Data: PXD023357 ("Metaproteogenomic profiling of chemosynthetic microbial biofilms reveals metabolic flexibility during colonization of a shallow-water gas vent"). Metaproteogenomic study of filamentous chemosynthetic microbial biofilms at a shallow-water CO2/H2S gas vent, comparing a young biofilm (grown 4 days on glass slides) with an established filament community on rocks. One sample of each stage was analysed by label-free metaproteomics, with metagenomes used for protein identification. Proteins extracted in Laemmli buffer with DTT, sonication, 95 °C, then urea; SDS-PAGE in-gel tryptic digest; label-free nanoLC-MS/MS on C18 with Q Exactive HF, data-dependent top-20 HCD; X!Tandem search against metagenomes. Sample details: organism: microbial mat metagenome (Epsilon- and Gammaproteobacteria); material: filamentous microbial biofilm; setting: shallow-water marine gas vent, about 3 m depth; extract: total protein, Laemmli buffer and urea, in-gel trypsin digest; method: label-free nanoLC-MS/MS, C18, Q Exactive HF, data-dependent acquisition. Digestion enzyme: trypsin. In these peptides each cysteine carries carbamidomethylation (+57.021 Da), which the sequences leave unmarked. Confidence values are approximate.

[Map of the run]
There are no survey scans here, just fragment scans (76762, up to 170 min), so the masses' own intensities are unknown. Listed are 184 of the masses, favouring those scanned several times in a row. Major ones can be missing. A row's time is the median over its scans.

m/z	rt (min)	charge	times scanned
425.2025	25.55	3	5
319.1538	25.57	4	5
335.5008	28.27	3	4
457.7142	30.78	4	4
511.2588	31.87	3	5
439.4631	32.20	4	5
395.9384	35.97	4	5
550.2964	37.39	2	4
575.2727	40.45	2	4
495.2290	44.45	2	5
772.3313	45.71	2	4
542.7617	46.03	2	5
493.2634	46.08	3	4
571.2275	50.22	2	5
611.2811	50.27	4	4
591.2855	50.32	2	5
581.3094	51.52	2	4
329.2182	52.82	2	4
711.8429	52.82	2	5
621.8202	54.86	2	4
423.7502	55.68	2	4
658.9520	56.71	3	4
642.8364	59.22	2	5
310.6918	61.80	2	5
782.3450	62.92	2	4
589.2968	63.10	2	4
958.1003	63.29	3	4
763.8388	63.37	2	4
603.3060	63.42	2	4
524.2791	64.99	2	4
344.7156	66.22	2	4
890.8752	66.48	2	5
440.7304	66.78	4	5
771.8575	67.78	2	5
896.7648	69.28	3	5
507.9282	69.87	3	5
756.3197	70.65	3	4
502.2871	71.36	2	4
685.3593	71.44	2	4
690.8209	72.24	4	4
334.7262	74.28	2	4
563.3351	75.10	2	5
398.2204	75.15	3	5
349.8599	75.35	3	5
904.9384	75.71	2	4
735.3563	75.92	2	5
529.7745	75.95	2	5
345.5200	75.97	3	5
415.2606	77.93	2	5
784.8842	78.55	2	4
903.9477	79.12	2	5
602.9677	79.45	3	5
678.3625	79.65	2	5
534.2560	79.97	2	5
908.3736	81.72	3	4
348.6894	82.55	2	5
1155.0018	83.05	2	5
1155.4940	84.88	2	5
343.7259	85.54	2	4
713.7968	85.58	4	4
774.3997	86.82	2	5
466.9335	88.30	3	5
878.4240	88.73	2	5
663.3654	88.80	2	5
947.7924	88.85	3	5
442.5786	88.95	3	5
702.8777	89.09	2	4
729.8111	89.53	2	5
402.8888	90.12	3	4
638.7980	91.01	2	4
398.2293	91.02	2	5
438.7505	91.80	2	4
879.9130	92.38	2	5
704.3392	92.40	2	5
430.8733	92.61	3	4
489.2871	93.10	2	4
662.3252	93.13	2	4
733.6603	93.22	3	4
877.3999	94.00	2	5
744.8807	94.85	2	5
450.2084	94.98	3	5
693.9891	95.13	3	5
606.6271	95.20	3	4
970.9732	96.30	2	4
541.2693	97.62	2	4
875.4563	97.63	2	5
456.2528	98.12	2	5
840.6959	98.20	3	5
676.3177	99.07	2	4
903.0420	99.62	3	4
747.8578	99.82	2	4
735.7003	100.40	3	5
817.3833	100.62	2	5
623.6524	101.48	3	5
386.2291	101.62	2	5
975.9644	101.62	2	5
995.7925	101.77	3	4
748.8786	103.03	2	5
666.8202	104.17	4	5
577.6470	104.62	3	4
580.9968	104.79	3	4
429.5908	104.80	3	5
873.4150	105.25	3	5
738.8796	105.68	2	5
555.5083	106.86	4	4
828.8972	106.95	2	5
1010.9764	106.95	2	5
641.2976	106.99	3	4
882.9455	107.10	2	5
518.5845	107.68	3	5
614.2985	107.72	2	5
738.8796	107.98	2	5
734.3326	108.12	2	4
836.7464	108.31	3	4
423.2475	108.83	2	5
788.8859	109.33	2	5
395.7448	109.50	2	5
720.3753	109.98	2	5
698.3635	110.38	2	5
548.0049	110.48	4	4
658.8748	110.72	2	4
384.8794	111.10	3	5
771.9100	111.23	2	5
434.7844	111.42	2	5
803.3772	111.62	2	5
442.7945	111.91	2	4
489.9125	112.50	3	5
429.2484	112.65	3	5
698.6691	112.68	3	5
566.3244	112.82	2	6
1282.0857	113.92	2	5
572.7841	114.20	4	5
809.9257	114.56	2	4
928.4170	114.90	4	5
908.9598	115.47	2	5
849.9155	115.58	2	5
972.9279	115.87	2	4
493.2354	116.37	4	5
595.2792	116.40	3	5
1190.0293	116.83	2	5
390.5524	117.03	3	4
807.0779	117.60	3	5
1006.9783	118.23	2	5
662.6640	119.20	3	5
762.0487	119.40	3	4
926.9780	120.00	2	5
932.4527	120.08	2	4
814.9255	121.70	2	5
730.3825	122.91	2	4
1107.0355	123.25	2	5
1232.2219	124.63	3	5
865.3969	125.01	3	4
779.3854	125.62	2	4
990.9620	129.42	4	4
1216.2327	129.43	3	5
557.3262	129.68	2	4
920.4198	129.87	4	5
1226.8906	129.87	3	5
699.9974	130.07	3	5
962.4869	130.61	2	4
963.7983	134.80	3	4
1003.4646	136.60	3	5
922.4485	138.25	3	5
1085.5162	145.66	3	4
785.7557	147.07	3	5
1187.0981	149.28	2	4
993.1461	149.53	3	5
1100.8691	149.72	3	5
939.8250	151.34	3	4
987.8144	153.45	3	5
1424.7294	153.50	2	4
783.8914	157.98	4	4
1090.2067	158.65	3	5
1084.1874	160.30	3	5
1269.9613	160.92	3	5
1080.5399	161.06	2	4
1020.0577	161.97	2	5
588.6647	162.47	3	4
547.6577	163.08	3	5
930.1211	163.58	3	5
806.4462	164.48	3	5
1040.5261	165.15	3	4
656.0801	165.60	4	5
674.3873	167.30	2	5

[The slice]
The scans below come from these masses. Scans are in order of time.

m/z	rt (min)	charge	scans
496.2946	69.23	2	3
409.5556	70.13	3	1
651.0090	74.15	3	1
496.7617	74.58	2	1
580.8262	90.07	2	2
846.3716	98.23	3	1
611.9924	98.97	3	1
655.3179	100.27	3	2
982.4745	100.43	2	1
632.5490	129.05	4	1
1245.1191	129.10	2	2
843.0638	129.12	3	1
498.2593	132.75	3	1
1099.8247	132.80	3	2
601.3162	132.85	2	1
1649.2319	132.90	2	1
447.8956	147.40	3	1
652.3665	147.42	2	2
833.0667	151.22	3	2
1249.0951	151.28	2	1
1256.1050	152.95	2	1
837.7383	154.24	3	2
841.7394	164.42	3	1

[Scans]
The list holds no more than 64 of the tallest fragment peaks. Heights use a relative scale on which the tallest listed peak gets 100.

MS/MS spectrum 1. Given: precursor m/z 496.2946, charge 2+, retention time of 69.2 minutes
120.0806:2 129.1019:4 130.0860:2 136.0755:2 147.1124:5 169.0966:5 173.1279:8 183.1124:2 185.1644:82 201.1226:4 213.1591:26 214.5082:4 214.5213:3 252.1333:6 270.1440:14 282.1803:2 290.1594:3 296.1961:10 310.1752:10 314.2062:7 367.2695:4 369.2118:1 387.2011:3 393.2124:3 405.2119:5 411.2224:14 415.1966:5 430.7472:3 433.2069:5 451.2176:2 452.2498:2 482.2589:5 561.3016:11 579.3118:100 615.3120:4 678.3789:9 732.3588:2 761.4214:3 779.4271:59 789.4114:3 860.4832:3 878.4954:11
Potential peptides:
  IVTVPATYK - 99%
Fragment assignments: 147.1124 y1, 310.1752 y2, 411.2224 y3, 482.2589 y4, 579.3118 y5, 290.1594 y5²⁺, 678.3789 y6, 779.4271 y7, 878.4954 y8, 213.1591 b2, 314.2062 b3, 129.1019 y1-H2O, 130.0860 y1-NH3, 393.2124 y3-H2O, 561.3016 y5-H2O, 761.4214 y7-H2O, 860.4832 y8-H2O, 430.7472 y8-H2O²⁺, 296.1961 b3-H2O, 185.1644 a2, 169.0966 PA internal, 173.1279 VT-CO internal, 183.1124 VT-H2O internal, 201.1226 VT internal, 252.1333 PAT-H2O internal, 270.1440 PAT internal, 369.2118 TVPA internal, 433.2069 PATY internal, 136.0755 immonium Y

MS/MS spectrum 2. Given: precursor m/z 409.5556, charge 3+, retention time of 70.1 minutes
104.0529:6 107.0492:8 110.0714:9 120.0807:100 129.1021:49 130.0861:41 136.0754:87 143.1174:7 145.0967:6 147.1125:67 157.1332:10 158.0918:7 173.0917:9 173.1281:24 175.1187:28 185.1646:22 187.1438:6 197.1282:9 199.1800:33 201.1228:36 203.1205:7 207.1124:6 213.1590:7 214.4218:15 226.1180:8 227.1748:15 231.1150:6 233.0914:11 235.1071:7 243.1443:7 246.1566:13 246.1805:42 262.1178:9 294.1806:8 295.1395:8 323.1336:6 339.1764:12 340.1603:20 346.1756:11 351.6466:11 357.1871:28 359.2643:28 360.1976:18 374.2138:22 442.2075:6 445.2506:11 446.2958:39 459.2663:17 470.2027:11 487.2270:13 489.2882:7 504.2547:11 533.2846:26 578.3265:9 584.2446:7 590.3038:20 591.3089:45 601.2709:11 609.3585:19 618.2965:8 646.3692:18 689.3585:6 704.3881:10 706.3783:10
Potential peptides:
  KNNFNYSLVK - 99%
Fragment assignments: 147.1125 y1, 246.1805 y2, 359.2643 y3, 446.2958 y4, 609.3585 y5, 243.1443 b2, 357.1871 b3, 504.2547 b4, 618.2965 b5, 129.1021 y1-H2O, 130.0861 y1-NH3, 706.3783 y6-NH3, 226.1180 b2-NH3, 339.1764 b3-H2O, 340.1603 b3-NH3, 487.2270 b4-NH3, 601.2709 b5-NH3, 590.3038 a5, 173.1281 SL-CO internal, 185.1646 LV-CO internal, 201.1228 SL internal, 213.1590 LV internal, 262.1178 NF internal, 120.0807 immonium F, 136.0754 immonium Y

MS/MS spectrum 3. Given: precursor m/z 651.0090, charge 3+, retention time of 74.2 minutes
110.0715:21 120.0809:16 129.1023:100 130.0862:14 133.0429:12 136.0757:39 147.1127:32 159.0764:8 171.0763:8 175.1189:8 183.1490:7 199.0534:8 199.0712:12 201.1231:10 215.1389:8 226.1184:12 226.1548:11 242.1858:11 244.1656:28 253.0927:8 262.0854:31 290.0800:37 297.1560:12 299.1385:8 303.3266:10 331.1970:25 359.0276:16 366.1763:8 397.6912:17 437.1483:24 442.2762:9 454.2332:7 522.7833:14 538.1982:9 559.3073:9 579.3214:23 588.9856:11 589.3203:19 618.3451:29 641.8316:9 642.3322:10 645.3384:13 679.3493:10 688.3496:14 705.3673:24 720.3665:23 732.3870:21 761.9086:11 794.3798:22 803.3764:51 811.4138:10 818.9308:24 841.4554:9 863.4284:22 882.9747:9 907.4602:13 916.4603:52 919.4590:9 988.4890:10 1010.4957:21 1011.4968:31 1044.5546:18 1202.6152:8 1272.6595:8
Potential peptides:
  ADKNLHDIKIDELDSPK - 99%
Fragment assignments: 147.1127 y1, 244.1656 y2, 331.1970 y3, 559.3073 y5, 688.3496 y6, 803.3764 y7, 916.4603 y8, 1044.5546 y9, 522.7833 y9²⁺, 579.3214 y10²⁺, 1272.6595 y11, 705.3673 y12²⁺, 761.9086 y13²⁺, 818.9308 y14²⁺, 882.9747 y15²⁺, 588.9856 y15³⁺, 679.3493 b6, 794.3798 b7, 397.6912 b7²⁺, 907.4602 b8, 454.2332 b8²⁺, 129.1023 y1-H2O, 130.0862 y1-NH3, 226.1548 y2-H2O, 297.1560 b3-H2O, 159.0764 a2, 645.3384 prec-NH3³⁺, 242.1858 IK internal, 253.0927 HD internal, 366.1763 LHD internal, 110.0715 immonium H, 589.3203 y15³⁺+i

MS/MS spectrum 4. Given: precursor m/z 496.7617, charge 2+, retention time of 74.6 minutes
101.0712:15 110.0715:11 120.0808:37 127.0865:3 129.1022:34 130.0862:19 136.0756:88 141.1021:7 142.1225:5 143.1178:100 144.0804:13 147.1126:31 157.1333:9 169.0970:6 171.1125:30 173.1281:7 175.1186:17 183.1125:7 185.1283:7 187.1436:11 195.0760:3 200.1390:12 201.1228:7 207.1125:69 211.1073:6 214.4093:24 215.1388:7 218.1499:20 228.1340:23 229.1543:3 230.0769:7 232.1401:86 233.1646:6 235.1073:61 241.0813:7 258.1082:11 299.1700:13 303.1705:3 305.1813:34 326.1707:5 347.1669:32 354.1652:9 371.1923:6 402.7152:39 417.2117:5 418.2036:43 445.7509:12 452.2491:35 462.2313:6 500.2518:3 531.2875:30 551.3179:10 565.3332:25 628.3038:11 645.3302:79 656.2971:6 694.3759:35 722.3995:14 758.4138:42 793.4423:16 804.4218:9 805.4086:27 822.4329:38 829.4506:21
Potential peptides:
  YAINLAN(+0.98)GR - 99%
Fragment assignments: 175.1186 y1, 232.1401 y2, 347.1669 y3, 418.2036 y4, 531.2875 y5, 645.3302 y6, 758.4138 y7, 829.4506 y8, 235.1073 b2, 462.2313 b4, 628.3038 y6-NH3, 207.1125 a2, 157.1333 AI-CO internal, 185.1283 AI internal, 200.1390 IN-CO internal, 228.1340 IN internal, 299.1700 AIN internal, 136.0756 immonium Y

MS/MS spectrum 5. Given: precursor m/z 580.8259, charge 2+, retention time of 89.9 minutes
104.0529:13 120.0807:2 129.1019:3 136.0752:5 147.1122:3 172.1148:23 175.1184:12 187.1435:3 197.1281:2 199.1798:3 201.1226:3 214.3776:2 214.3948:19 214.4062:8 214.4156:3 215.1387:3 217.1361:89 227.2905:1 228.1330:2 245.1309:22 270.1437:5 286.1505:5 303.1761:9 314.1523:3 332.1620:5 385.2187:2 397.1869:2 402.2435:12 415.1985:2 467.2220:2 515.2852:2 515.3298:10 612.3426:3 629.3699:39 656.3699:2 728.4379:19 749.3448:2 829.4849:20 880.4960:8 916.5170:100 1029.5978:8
Potential peptides:
  MLSTVNIVQR - 99%
Fragment assignments: 175.1184 y1, 303.1761 y2, 402.2435 y3, 515.3298 y4, 629.3699 y5, 728.4379 y6, 829.4849 y7, 916.5170 y8, 1029.5978 y9, 245.1309 b2, 332.1620 b3, 286.1505 y2-NH3, 385.2187 y3-NH3, 612.3426 y5-NH3, 314.1523 b3-H2O, 415.1985 b4-H2O, 217.1361 a2, 201.1226 LS internal, 228.1330 NI internal, 104.0529 immonium M

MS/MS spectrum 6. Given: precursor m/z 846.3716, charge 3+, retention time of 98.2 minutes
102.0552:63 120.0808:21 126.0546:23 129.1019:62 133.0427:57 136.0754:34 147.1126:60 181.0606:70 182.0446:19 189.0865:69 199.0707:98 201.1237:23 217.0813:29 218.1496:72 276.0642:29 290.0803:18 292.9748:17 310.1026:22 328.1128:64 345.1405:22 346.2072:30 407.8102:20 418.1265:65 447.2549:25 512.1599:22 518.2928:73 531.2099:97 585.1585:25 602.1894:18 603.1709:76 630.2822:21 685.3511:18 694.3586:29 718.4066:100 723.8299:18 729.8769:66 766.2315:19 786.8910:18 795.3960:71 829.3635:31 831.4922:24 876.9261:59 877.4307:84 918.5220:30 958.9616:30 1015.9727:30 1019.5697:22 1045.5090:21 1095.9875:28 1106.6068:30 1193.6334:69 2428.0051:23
Potential peptides:
  ESECDYYMAGHSSTSISLATGAAK via the M+1 peak - 99%
Fragment assignments: 147.1126 y1, 218.1496 y2, 346.2072 y4, 447.2549 y5, 518.2928 y6, 718.4066 y8, 831.4922 y9, 918.5220 y10, 1019.5697 y11, 1106.6068 y12, 1193.6334 y13, 694.3586 y15²⁺, 729.8769 y16²⁺, 795.3960 y17²⁺, 876.9261 y18²⁺, 1015.9727 y20²⁺, 1095.9875 y21²⁺, 217.0813 b2, 129.1019 y1-H2O, 201.1237 y2-NH3, 685.3511 y15-H2O²⁺, 786.8910 y17-NH3²⁺, 199.0707 b2-H2O, 328.1128 b3-H2O, 603.1709 b5-H2O, 766.2315 b6-H2O, 102.0552 a1, 189.0865 a2, 276.0642 CD internal, 290.0803 EC internal, 602.1894 CDYY internal, 133.0427 immonium C(cam), 136.0754 immonium Y, 877.4307 y18²⁺+i

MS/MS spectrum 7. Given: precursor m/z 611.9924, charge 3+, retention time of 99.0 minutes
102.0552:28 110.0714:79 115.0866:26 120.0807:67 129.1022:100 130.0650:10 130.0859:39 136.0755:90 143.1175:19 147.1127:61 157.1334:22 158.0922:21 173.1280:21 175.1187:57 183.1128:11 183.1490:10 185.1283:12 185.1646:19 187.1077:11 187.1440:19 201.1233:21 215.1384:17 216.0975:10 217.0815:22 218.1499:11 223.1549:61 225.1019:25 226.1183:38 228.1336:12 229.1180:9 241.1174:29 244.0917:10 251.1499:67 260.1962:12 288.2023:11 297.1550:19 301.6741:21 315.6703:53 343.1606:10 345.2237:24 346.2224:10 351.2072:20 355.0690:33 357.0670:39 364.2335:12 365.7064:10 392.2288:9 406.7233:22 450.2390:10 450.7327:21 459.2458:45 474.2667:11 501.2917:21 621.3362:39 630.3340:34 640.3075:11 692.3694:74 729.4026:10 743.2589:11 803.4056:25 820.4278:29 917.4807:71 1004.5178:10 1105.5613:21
Potential peptides:
  HLIHEVTSPQAFEGLR - 99%
Fragment assignments: 175.1187 y1, 288.2023 y2, 345.2237 y3, 474.2667 y4, 621.3362 y5, 692.3694 y6, 820.4278 y7, 1004.5178 y9, 1105.5613 y10, 251.1499 b2, 364.2335 b3, 501.2917 b4, 630.3340 b5, 315.6703 b5²⁺, 729.4026 b6, 917.4807 b8, 459.2458 b8²⁺, 158.0922 y1-NH3, 803.4056 y7-NH3, 450.7327 y8-NH3²⁺, 346.2224 b3-H2O, 406.7233 b7-H2O²⁺, 450.2390 b8-H2O²⁺, 223.1549 a2, 173.1280 VT-CO internal, 183.1128 VT-H2O internal, 201.1233 VT internal, 226.1183 PQ internal, 229.1180 EV internal, 297.1550 PQA internal, 102.0552 immonium E, 110.0714 immonium H, 120.0807 immonium F

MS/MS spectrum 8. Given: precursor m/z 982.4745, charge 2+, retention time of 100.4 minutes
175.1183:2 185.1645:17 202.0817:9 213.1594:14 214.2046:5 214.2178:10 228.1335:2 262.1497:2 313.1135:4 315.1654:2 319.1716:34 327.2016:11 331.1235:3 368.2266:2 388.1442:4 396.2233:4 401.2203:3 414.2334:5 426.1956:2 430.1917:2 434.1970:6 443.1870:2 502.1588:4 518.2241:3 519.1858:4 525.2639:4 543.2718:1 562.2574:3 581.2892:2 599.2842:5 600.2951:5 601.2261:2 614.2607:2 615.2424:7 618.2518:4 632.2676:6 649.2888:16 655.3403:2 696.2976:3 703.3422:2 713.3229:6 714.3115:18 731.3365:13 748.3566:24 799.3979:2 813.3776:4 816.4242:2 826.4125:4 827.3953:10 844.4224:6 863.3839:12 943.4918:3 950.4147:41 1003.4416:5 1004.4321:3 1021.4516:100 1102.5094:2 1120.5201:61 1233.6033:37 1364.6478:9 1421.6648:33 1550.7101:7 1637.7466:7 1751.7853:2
Potential peptides:
  VIAS(+27.99)QGM(+15.99)LVASDVSQDGSR - 85%
Fragment assignments: 175.1183 y1, 262.1497 y2, 319.1716 y3, 434.1970 y4, 562.2574 y5, 649.2888 y6, 748.3566 y7, 863.3839 y8, 950.4147 y9, 1021.4516 y10, 1120.5201 y11, 1233.6033 y12, 1751.7853 y17, 213.1594 b2, 731.3365 b7, 844.4224 b8, 943.4918 b9, 632.2676 y6-NH3, 1003.4416 y10-H2O, 1004.4321 y10-NH3, 1102.5094 y11-H2O, 713.3229 b7-H2O, 714.3115 b7-NH3, 826.4125 b8-H2O, 827.3953 b8-NH3, 185.1645 a2, 703.3422 a7, 816.4242 a8, 313.1135 SQD-H2O internal, 315.1654 VSQ internal, 331.1235 SQD internal, 388.1442 SQDG internal, 430.1917 DVSQ internal

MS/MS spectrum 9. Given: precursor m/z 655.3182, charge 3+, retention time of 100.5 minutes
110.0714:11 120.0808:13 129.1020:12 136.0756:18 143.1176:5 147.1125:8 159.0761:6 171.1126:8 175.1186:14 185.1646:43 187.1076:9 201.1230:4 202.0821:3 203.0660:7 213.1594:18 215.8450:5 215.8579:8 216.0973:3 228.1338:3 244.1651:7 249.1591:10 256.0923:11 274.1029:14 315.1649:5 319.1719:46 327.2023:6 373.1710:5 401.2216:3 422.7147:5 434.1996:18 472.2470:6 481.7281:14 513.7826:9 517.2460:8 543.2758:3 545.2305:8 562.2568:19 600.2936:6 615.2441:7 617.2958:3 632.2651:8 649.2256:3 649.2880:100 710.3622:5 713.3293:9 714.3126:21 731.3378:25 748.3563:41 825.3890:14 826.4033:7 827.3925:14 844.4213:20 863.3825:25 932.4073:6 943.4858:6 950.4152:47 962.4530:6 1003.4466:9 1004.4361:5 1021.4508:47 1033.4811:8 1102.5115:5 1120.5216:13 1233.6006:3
The same neutral mass as scan 8, in a different charge state and at about the same time. The peaks in common include scan 8's y5, y6, y7, y8, y9, y10, y11 and y12.
Potential peptides:
  VIAS(+27.99)QGM(+15.99)LVASDVSQDGSR - 85%
Fragment assignments: 175.1186 y1, 319.1719 y3, 434.1996 y4, 562.2568 y5, 649.2880 y6, 748.3563 y7, 863.3825 y8, 950.4152 y9, 1021.4508 y10, 1120.5216 y11, 1233.6006 y12, 213.1594 b2, 731.3378 b7, 844.4213 b8, 943.4858 b9, 545.2305 y5-NH3, 632.2651 y6-NH3, 932.4073 y9-H2O, 1003.4466 y10-H2O, 1102.5115 y11-H2O, 713.3293 b7-H2O, 714.3126 b7-NH3, 826.4033 b8-H2O, 827.3925 b8-NH3, 185.1646 a2, 143.1176 VA-CO internal, 159.0761 AS internal, 171.1126 VA internal, 187.1076 VS internal, 203.0660 SD internal, 216.0973 SQ internal, 256.0923 ASD-H2O internal, 274.1029 ASD internal, 315.1649 VSQ internal, 373.1710 VASD internal

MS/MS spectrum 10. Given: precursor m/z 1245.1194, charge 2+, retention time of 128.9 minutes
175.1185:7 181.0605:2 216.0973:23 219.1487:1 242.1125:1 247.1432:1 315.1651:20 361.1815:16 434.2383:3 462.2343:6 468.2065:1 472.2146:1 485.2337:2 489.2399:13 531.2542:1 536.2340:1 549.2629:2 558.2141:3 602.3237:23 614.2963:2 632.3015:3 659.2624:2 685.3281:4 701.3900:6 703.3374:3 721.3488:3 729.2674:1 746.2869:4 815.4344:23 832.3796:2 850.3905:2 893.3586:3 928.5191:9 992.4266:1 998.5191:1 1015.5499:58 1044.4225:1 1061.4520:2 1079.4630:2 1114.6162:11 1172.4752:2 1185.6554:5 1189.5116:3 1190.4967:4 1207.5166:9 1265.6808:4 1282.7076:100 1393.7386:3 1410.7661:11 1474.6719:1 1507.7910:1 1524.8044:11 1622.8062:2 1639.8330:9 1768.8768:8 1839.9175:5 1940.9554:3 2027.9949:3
Potential peptides:
  SQVFSTAEDNQPAVSINVLQGER - 99%
Fragment assignments: 175.1185 y1, 361.1815 y3, 489.2399 y4, 602.3237 y5, 701.3900 y6, 815.4344 y7, 928.5191 y8, 1015.5499 y9, 1114.6162 y10, 1185.6554 y11, 1282.7076 y12, 1410.7661 y13, 1524.8044 y14, 1639.8330 y15, 1768.8768 y16, 1839.9175 y17, 1940.9554 y18, 2027.9949 y19, 216.0973 b2, 315.1651 b3, 462.2343 b4, 549.2629 b5, 721.3488 b7, 850.3905 b8, 1079.4630 b10, 1207.5166 b11, 1474.6719 b14, 472.2146 y4-NH3, 998.5191 y9-NH3, 1265.6808 y12-NH3, 1393.7386 y13-NH3, 1507.7910 y14-NH3, 1622.8062 y15-NH3, 531.2542 b5-H2O, 632.3015 b6-H2O, 703.3374 b7-H2O, 832.3796 b8-H2O, 1061.4520 b10-H2O, 1189.5116 b11-H2O, 1190.4967 b11-NH3, 434.2383 a4, 219.1487 VF-CO internal, 247.1432 VF internal

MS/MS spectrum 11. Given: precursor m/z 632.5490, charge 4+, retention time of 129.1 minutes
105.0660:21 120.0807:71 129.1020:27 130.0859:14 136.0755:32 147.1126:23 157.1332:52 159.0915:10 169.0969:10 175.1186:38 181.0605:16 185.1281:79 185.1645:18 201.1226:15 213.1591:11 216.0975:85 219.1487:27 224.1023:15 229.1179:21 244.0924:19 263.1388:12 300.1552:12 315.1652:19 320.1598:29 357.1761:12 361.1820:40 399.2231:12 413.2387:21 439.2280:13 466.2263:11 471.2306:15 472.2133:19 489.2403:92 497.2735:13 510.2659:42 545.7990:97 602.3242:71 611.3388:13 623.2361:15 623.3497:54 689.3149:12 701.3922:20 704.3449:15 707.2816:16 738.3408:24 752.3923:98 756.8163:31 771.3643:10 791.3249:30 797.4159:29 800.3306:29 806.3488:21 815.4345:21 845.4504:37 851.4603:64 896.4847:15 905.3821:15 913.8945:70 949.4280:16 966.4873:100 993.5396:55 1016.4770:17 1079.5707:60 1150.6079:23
Potential peptides:
  SQVFSTAEDNQPAVSINVLQGER with a calcium ion in place of two protons (+37.947 Da); the site is not settled - 40%
Fragment assignments: 175.1186 y1, 361.1820 y3, 489.2403 y4, 602.3242 y5, 701.3922 y6, 815.4345 y7, 216.0975 b2, 315.1652 b3, 471.2306 y4-H2O, 472.2133 y4-NH3, 120.0807 immonium F

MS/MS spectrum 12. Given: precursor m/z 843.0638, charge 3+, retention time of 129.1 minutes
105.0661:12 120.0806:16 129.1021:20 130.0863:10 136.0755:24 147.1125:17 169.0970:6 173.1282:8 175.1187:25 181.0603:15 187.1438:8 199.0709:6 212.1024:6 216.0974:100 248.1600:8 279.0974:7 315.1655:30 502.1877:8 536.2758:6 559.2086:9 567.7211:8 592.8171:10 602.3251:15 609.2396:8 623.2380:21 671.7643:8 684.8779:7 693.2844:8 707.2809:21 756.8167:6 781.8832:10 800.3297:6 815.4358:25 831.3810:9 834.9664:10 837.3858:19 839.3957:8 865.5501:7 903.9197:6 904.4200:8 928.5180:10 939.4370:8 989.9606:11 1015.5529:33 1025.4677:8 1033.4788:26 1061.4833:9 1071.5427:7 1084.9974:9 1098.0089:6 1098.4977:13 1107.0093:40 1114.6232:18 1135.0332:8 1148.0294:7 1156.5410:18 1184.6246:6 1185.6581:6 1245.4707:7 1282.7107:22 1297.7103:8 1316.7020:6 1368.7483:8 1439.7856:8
Relative to scan 10, this peptide measures about 37.95 Da heavier. The peaks in common include scan 10's y1, y5, y7, y8, y9, y10, y11 and y12. Moved by the same mass: scan 10's b11 to 1245.4707.
Potential peptides:
  SQVFSTAEDNQPAVSINVLQGER with a calcium ion in place of two protons (+37.947 Da) (unlocalised) - 90%
Fragment assignments: 175.1187 y1, 602.3251 y5, 815.4358 y7, 928.5180 y8, 1015.5529 y9, 1114.6232 y10, 1185.6581 y11, 1282.7107 y12, 839.3957 y15²⁺, 903.9197 y16²⁺, 939.4370 y17²⁺, 989.9606 y18²⁺, 1033.4788 y19²⁺, 1107.0093 y20²⁺, 1156.5410 y21²⁺, 216.0974 b2, 315.1655 b3, 1245.4707 b11, 1098.0089 y20-H2O²⁺, 1098.4977 y20-NH3²⁺, 1148.0294 y21-NH3²⁺, 199.0709 b2-NH3, 837.3858 prec-NH3³⁺, 169.0970 PA internal, 120.0806 immonium F, 904.4200 y16²⁺+i

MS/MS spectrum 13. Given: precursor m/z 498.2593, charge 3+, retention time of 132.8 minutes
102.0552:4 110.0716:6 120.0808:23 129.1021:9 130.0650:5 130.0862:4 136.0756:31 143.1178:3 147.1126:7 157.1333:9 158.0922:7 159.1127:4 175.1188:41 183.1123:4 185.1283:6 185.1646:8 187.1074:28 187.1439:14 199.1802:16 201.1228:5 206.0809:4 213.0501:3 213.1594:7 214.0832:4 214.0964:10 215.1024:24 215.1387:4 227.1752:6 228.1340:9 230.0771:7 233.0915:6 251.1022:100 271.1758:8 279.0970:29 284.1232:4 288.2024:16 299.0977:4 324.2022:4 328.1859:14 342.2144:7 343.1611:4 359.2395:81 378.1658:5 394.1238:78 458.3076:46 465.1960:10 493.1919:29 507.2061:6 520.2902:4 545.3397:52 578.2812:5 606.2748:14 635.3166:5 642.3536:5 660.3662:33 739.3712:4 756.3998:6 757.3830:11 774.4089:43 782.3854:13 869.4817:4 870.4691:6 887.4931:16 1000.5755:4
Potential peptides:
  DYDVLLDEAVALR via the M+1 peak - 90%
Fragment assignments: 175.1188 y1, 288.2024 y2, 359.2395 y3, 458.3076 y4, 279.0970 b2, 394.1238 b3, 493.1919 b4, 606.2748 b5, 158.0922 y1-NH3, 271.1758 y2-NH3, 342.2144 y3-NH3, 251.1022 a2, 465.1960 a4, 578.2812 a5, 157.1333 AL-CO internal, 185.1283 AL internal, 185.1646 VL-CO internal, 187.1074 DV-CO internal, 199.1802 LL-CO internal, 213.1594 VL internal, 215.1024 DV internal, 227.1752 LL internal, 328.1859 DVL internal, 378.1658 YDV internal, 102.0552 immonium E, 136.0756 immonium Y

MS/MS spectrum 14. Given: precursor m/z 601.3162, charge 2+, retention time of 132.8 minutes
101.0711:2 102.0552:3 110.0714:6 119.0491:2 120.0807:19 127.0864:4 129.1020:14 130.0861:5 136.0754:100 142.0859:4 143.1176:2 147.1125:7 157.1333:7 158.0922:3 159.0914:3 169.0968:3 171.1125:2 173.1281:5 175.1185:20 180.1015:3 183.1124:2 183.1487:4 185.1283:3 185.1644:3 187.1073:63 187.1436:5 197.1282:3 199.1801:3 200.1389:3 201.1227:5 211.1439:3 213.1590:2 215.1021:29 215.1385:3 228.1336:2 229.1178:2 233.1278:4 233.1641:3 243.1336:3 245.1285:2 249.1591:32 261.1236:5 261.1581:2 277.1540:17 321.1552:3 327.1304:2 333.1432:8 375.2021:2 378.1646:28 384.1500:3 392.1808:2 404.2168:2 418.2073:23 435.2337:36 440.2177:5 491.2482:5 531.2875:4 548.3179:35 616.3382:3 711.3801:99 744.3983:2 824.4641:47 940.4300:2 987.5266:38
Potential peptides:
  DVYLYLPYR - 99%
Fragment assignments: 175.1185 y1, 435.2337 y3, 548.3179 y4, 711.3801 y5, 824.4641 y6, 987.5266 y7, 215.1021 b2, 378.1646 b3, 491.2482 b4, 158.0922 y1-NH3, 321.1552 y2-NH3, 418.2073 y3-NH3, 531.2875 y4-NH3, 187.1073 a2, 183.1487 LP-CO internal, 211.1439 LP internal, 233.1278 PY-CO internal, 249.1591 YL-CO internal, 261.1236 PY internal, 277.1540 YL internal, 440.2177 YLY internal, 136.0754 immonium Y

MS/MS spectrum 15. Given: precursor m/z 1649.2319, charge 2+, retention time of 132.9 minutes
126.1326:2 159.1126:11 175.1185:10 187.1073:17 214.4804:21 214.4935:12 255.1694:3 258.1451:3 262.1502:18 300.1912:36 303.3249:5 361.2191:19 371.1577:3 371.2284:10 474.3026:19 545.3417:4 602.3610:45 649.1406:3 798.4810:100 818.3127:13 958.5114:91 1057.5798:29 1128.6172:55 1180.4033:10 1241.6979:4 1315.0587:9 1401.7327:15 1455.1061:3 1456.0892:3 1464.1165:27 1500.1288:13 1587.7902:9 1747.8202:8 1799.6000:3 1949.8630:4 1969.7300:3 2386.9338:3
Potential peptides:
  SVIAPSN(+0.98)GTGSTDCSDCGECIAVCPVGALVSR - 90%
Fragment assignments: 175.1185 y1, 262.1502 y2, 361.2191 y3, 474.3026 y4, 545.3417 y5, 602.3610 y6, 798.4810 y8, 958.5114 y9, 1057.5798 y10, 1128.6172 y11, 1241.6979 y12, 1401.7327 y13, 1587.7902 y15, 1747.8202 y16, 1464.1165 y28²⁺, 187.1073 b2, 300.1912 b3, 371.2284 b4, 1455.1061 y28-H2O²⁺, 159.1126 a2, 371.1577 APSN(+0.98) internal

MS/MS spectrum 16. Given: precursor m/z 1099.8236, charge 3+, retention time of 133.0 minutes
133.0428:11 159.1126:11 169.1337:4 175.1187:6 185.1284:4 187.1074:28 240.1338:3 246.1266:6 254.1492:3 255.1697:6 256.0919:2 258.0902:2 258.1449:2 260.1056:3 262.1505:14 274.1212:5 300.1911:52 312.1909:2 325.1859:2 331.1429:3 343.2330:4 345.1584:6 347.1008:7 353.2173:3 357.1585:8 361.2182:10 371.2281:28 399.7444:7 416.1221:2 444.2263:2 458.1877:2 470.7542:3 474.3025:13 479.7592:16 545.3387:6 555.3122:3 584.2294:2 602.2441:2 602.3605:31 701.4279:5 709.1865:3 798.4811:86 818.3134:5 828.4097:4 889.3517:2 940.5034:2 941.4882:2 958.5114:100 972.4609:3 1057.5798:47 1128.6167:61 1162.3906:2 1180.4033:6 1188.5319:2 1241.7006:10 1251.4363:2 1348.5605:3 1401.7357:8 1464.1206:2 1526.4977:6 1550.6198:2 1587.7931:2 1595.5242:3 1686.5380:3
The same neutral mass as scan 15, in a different charge state and at about the same time. Recurring here: scan 15's y8, y9, y10, y11, y12, y13, y15 and y28²⁺.
Potential peptides:
  SVIAPSN(+0.98)GTGSTDCSDCGECIAVCPVGALVSR - 95%
Fragment assignments: 175.1187 y1, 262.1505 y2, 361.2182 y3, 474.3025 y4, 545.3387 y5, 602.3605 y6, 701.4279 y7, 798.4811 y8, 399.7444 y8²⁺, 958.5114 y9, 479.7592 y9²⁺, 1057.5798 y10, 1128.6167 y11, 1241.7006 y12, 1401.7357 y13, 1587.7931 y15, 1464.1206 y28²⁺, 187.1074 b2, 300.1911 b3, 371.2281 b4, 555.3122 b6, 828.4097 b9, 972.4609 b11, 1188.5319 b13, 1348.5605 b14, 1550.6198 b16, 940.5034 y9-H2O, 941.4882 y9-NH3, 470.7542 y9-H2O²⁺, 353.2173 b4-H2O, 159.1126 a2, 343.2330 a4, 185.1284 IA internal, 246.1266 CI-CO internal, 254.1492 PVG internal, 258.0902 CP internal, 260.1056 VC internal, 274.1212 CI internal, 325.1859 PVGA internal, 331.1429 AVC internal, 345.1584 CIA internal, 347.1008 CGE internal, 357.1585 VCP internal, 444.2263 CIAV internal, 458.1877 PSN(+0.98)GT internal, 133.0428 immonium C(cam)

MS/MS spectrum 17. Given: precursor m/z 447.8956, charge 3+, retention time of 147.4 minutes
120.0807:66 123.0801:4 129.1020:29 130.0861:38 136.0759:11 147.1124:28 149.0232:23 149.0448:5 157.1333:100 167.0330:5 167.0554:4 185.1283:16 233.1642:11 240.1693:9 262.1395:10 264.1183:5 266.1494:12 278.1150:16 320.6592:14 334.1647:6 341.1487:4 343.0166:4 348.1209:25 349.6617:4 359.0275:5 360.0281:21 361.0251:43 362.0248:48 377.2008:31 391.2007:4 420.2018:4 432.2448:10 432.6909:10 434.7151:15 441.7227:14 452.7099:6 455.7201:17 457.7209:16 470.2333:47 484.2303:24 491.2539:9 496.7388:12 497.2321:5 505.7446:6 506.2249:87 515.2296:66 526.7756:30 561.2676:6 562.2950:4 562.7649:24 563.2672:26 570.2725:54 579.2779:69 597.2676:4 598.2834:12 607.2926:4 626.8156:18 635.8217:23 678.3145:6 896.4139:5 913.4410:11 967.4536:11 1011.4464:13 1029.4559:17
Potential peptides:
  ALFANIIEGLDK + a calcium ion in place of two protons (+37.947 Da) (site open) - 90%
Fragment assignments: 147.1124 y1, 262.1395 y2, 432.2448 y4, 505.7446 y9²⁺, 579.2779 y10²⁺, 635.8217 y11²⁺, 185.1283 b2, 967.4536 b9, 129.1020 y1-H2O, 130.0861 y1-NH3, 496.7388 y9-H2O²⁺, 497.2321 y9-NH3²⁺, 570.2725 y10-H2O²⁺, 626.8156 y11-H2O²⁺, 157.1333 a2, 120.0807 immonium F

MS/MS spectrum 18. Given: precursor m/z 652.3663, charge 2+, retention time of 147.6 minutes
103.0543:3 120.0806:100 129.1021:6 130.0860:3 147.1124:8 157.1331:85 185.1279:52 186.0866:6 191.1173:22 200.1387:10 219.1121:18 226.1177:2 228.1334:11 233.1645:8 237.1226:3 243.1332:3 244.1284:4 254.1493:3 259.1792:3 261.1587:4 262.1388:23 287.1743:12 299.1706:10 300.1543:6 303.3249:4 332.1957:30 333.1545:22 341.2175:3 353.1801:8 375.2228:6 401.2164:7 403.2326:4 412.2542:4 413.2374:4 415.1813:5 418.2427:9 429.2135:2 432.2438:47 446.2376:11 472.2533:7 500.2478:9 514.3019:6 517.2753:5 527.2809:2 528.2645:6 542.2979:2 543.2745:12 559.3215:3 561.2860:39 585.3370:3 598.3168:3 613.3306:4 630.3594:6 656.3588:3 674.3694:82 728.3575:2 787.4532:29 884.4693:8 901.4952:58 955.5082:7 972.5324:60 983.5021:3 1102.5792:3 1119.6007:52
Relative to scan 17, the neutral mass is about 37.95 Da lighter. Shared peaks include that scan's b2, y1, y2 and y4.
Potential peptides:
  ALFANIIEGLDK - 99%
Fragment assignments: 147.1124 y1, 262.1388 y2, 375.2228 y3, 432.2438 y4, 561.2860 y5, 674.3694 y6, 787.4532 y7, 901.4952 y8, 972.5324 y9, 1119.6007 y10, 185.1279 b2, 332.1957 b3, 403.2326 b4, 517.2753 b5, 630.3594 b6, 129.1021 y1-H2O, 130.0860 y1-NH3, 244.1284 y2-H2O, 543.2745 y5-H2O, 656.3588 y6-H2O, 884.4693 y8-NH3, 955.5082 y9-NH3, 1102.5792 y10-NH3, 500.2478 b5-NH3, 613.3306 b6-NH3, 157.1331 a2, 186.0866 AN internal, 191.1173 FA-CO internal, 200.1387 NI-CO internal, 219.1121 FA internal, 228.1334 NI internal, 233.1645 LF-CO internal, 243.1332 IE internal, 261.1587 LF internal, 299.1706 ANI internal, 300.1543 IEG internal, 333.1545 FAN internal, 341.2175 NII internal, 412.2542 ANII internal, 413.2374 IIEG internal, 415.1813 EGLD internal, 446.2376 LFAN internal, 120.0806 immonium F

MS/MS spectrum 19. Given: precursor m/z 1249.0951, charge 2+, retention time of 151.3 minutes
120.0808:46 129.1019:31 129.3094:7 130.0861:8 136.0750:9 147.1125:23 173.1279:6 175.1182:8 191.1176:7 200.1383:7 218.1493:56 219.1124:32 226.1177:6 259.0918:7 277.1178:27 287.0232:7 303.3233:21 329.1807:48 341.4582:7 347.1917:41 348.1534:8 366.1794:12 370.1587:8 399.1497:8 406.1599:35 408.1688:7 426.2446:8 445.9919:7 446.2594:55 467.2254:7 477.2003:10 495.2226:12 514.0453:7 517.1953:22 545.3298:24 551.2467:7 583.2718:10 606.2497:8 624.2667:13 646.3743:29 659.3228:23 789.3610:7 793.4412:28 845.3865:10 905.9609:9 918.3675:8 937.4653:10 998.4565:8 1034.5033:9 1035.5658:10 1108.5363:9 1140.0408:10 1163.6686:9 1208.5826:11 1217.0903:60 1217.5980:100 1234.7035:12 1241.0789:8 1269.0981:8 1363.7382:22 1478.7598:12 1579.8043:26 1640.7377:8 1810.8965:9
Potential peptides:
  FAFEEFM(+15.99)TDEAKELFTVVEAK - 99%
Fragment assignments: 147.1125 y1, 218.1493 y2, 347.1917 y3, 446.2594 y4, 545.3298 y5, 646.3743 y6, 793.4412 y7, 1035.5658 y9, 1163.6686 y10, 1234.7035 y11, 1363.7382 y12, 1478.7598 y13, 1579.8043 y14, 937.4653 y16²⁺, 1140.0408 y19²⁺, 219.1124 b2, 366.1794 b3, 495.2226 b4, 624.2667 b5, 918.3675 b7, 129.1019 y1-H2O, 130.0861 y1-NH3, 200.1383 y2-H2O, 329.1807 y3-H2O, 606.2497 b5-H2O, 1640.7377 b14-CH4SO, 191.1176 a2, 467.2254 a4, 1217.0903 prec-CH4SO²⁺, 259.0918 EE internal, 277.1178 FE internal, 348.1534 AFE internal, 406.1599 FEE internal, 477.2003 AFEE internal, 120.0808 immonium F, 1217.5980 prec-CH4SO²⁺+i

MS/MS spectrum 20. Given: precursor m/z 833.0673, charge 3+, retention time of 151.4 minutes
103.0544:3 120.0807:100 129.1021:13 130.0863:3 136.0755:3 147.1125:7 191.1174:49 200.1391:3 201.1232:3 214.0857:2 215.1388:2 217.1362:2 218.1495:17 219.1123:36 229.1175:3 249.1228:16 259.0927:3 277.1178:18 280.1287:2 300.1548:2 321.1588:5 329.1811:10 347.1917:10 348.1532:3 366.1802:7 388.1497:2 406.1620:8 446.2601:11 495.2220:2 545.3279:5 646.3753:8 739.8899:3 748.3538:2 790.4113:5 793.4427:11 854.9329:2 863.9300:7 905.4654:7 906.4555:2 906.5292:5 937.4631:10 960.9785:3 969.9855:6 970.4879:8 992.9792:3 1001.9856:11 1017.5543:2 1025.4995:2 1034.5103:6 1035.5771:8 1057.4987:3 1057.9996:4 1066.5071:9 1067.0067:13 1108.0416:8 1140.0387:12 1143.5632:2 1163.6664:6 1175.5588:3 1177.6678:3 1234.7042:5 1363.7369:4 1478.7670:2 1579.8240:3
Same neutral mass as scan 19, at another charge and at about the same time. The peaks in common include scan 19's y9, y10, y11, y12, y13, y14, y16²⁺ and y19²⁺.
Potential peptides:
  FAFEEFM(+15.99)TDEAKELFTVVEAK - 99%
Fragment assignments: 147.1125 y1, 218.1495 y2, 347.1917 y3, 446.2601 y4, 545.3279 y5, 646.3753 y6, 793.4427 y7, 906.5292 y8, 1035.5771 y9, 1163.6664 y10, 1234.7042 y11, 1363.7369 y12, 1478.7670 y13, 739.8899 y13²⁺, 1579.8240 y14, 790.4113 y14²⁺, 863.9300 y15²⁺, 937.4631 y16²⁺, 1001.9856 y17²⁺, 1066.5071 y18²⁺, 1140.0387 y19²⁺, 1175.5588 y20²⁺, 219.1123 b2, 366.1802 b3, 495.2220 b4, 129.1021 y1-H2O, 130.0863 y1-NH3, 200.1391 y2-H2O, 201.1232 y2-NH3, 329.1811 y3-H2O, 1017.5543 y9-H2O, 854.9329 y15-H2O²⁺, 905.4654 y16-CH4SO²⁺, 969.9855 y17-CH4SO²⁺, 992.9792 y17-H2O²⁺, 1034.5103 y18-CH4SO²⁺, 1057.4987 y18-H2O²⁺, 1057.9996 y18-NH3²⁺, 1108.0416 y19-CH4SO²⁺, 1143.5632 y20-CH4SO²⁺, 191.1174 a2, 229.1175 VE internal, 249.1228 FT internal, 259.0927 EE internal, 277.1178 FE internal, 300.1548 VEA internal, 348.1532 AFE internal, 388.1497 FEE-H2O internal, 406.1620 FEE internal, 120.0807 immonium F, 970.4879 y17-CH4SO²⁺+i, 1067.0067 y18²⁺+i

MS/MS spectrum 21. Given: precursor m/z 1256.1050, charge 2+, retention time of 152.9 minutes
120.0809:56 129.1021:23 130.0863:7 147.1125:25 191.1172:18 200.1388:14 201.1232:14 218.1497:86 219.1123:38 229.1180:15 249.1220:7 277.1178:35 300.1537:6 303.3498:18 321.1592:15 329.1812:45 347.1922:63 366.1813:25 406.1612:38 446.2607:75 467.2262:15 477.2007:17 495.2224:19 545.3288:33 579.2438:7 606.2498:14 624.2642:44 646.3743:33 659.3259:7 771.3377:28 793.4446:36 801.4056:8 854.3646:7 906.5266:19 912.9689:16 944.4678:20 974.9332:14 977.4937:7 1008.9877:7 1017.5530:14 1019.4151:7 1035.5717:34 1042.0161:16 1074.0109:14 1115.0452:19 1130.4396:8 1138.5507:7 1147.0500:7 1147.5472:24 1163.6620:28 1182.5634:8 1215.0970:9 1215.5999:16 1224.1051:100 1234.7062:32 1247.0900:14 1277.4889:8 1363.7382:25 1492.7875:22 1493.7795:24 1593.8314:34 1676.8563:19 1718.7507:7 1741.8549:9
Potential peptides: no peptide assigned

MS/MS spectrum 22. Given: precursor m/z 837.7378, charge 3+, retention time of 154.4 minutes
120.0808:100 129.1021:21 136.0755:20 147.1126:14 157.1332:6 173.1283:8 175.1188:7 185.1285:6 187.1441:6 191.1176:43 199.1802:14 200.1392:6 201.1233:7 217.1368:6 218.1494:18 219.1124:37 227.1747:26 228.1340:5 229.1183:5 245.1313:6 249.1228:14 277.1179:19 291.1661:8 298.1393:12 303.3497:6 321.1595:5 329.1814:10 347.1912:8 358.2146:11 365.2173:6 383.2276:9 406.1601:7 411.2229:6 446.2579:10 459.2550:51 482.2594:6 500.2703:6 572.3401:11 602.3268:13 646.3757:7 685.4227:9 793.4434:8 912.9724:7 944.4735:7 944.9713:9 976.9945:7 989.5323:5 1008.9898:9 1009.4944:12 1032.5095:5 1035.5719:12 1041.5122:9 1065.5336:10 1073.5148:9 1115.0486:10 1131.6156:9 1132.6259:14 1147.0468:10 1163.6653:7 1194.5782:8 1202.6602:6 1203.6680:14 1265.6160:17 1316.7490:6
Potential peptides: unidentified

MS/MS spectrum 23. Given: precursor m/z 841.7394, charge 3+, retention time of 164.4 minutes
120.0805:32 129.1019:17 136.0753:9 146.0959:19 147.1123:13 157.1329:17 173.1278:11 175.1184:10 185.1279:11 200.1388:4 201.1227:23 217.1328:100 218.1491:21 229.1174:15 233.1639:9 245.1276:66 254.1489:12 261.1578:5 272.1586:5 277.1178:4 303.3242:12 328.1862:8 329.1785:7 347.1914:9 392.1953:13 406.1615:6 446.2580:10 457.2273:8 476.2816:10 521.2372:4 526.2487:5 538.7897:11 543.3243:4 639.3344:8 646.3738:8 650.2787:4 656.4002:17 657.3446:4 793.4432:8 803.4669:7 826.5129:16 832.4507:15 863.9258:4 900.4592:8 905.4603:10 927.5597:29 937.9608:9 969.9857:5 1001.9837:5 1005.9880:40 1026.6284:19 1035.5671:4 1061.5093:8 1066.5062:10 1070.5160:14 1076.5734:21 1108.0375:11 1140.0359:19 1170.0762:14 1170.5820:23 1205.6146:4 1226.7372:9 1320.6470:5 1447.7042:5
Relative to scan 20, the neutral mass is about 26.02 Da heavier. The peaks in common include that scan's y4, y6, y7, y9, y15²⁺, y17²⁺, y18²⁺ and y19²⁺. Shifted by that mass: scan 20's b2 to 245.1276, b3 to 392.1953, b4 to 521.2372.
Potential peptides:
  (+26.02)-FAFEEFM(+15.99)TDEAKELFTVVEAK - 85%
Fragment assignments: 147.1123 y1, 218.1491 y2, 347.1914 y3, 446.2580 y4, 646.3738 y6, 793.4432 y7, 1035.5671 y9, 863.9258 y15²⁺, 1001.9837 y17²⁺, 1066.5062 y18²⁺, 1140.0359 y19²⁺, 245.1276 b2, 392.1953 b3, 521.2372 b4, 650.2787 b5, 129.1019 y1-H2O, 200.1388 y2-H2O, 201.1227 y2-NH3, 329.1785 y3-H2O, 969.9857 y17-CH4SO²⁺, 1108.0375 y19-CH4SO²⁺, 146.0959 a1, 217.1328 a2, 229.1174 VE internal, 233.1639 LF-CO internal, 261.1578 LF internal, 277.1178 FE internal, 328.1862 VVE internal, 406.1615 FEE internal, 120.0805 immonium F

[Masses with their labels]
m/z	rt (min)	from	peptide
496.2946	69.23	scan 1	IVTVPATYK
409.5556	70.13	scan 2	KNNFNYSLVK
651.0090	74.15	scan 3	ADKNLHDIKIDELDSPK
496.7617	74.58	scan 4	YAINLAN(+0.98)GR
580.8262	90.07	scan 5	MLSTVNIVQR
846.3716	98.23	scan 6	ESECDYYMAGHSSTSISLATGAAK via the M+1 peak
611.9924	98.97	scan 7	HLIHEVTSPQAFEGLR
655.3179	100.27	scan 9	VIAS(+27.99)QGM(+15.99)LVASDVSQDGSR
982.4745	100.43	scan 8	VIAS(+27.99)QGM(+15.99)LVASDVSQDGSR
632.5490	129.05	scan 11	SQVFSTAEDNQPAVSINVLQGER, carrying a calcium ion in place of two protons (+37.947 Da) at an undetermined site (only a guess)
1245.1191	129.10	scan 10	SQVFSTAEDNQPAVSINVLQGER
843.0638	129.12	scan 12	SQVFSTAEDNQPAVSINVLQGER + a calcium ion in place of two protons (+37.947 Da) (site open)
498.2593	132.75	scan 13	DYDVLLDEAVALR via the M+1 peak
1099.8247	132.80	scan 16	SVIAPSN(+0.98)GTGSTDCSDCGECIAVCPVGALVSR
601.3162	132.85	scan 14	DVYLYLPYR
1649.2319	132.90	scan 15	SVIAPSN(+0.98)GTGSTDCSDCGECIAVCPVGALVSR
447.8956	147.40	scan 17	ALFANIIEGLDK + a calcium ion in place of two protons (+37.947 Da) (site open)
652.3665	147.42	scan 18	ALFANIIEGLDK
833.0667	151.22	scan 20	FAFEEFM(+15.99)TDEAKELFTVVEAK
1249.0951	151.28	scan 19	FAFEEFM(+15.99)TDEAKELFTVVEAK
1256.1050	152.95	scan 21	unknown
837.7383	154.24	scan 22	unknown
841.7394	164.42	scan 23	(+26.02)-FAFEEFM(+15.99)TDEAKELFTVVEAK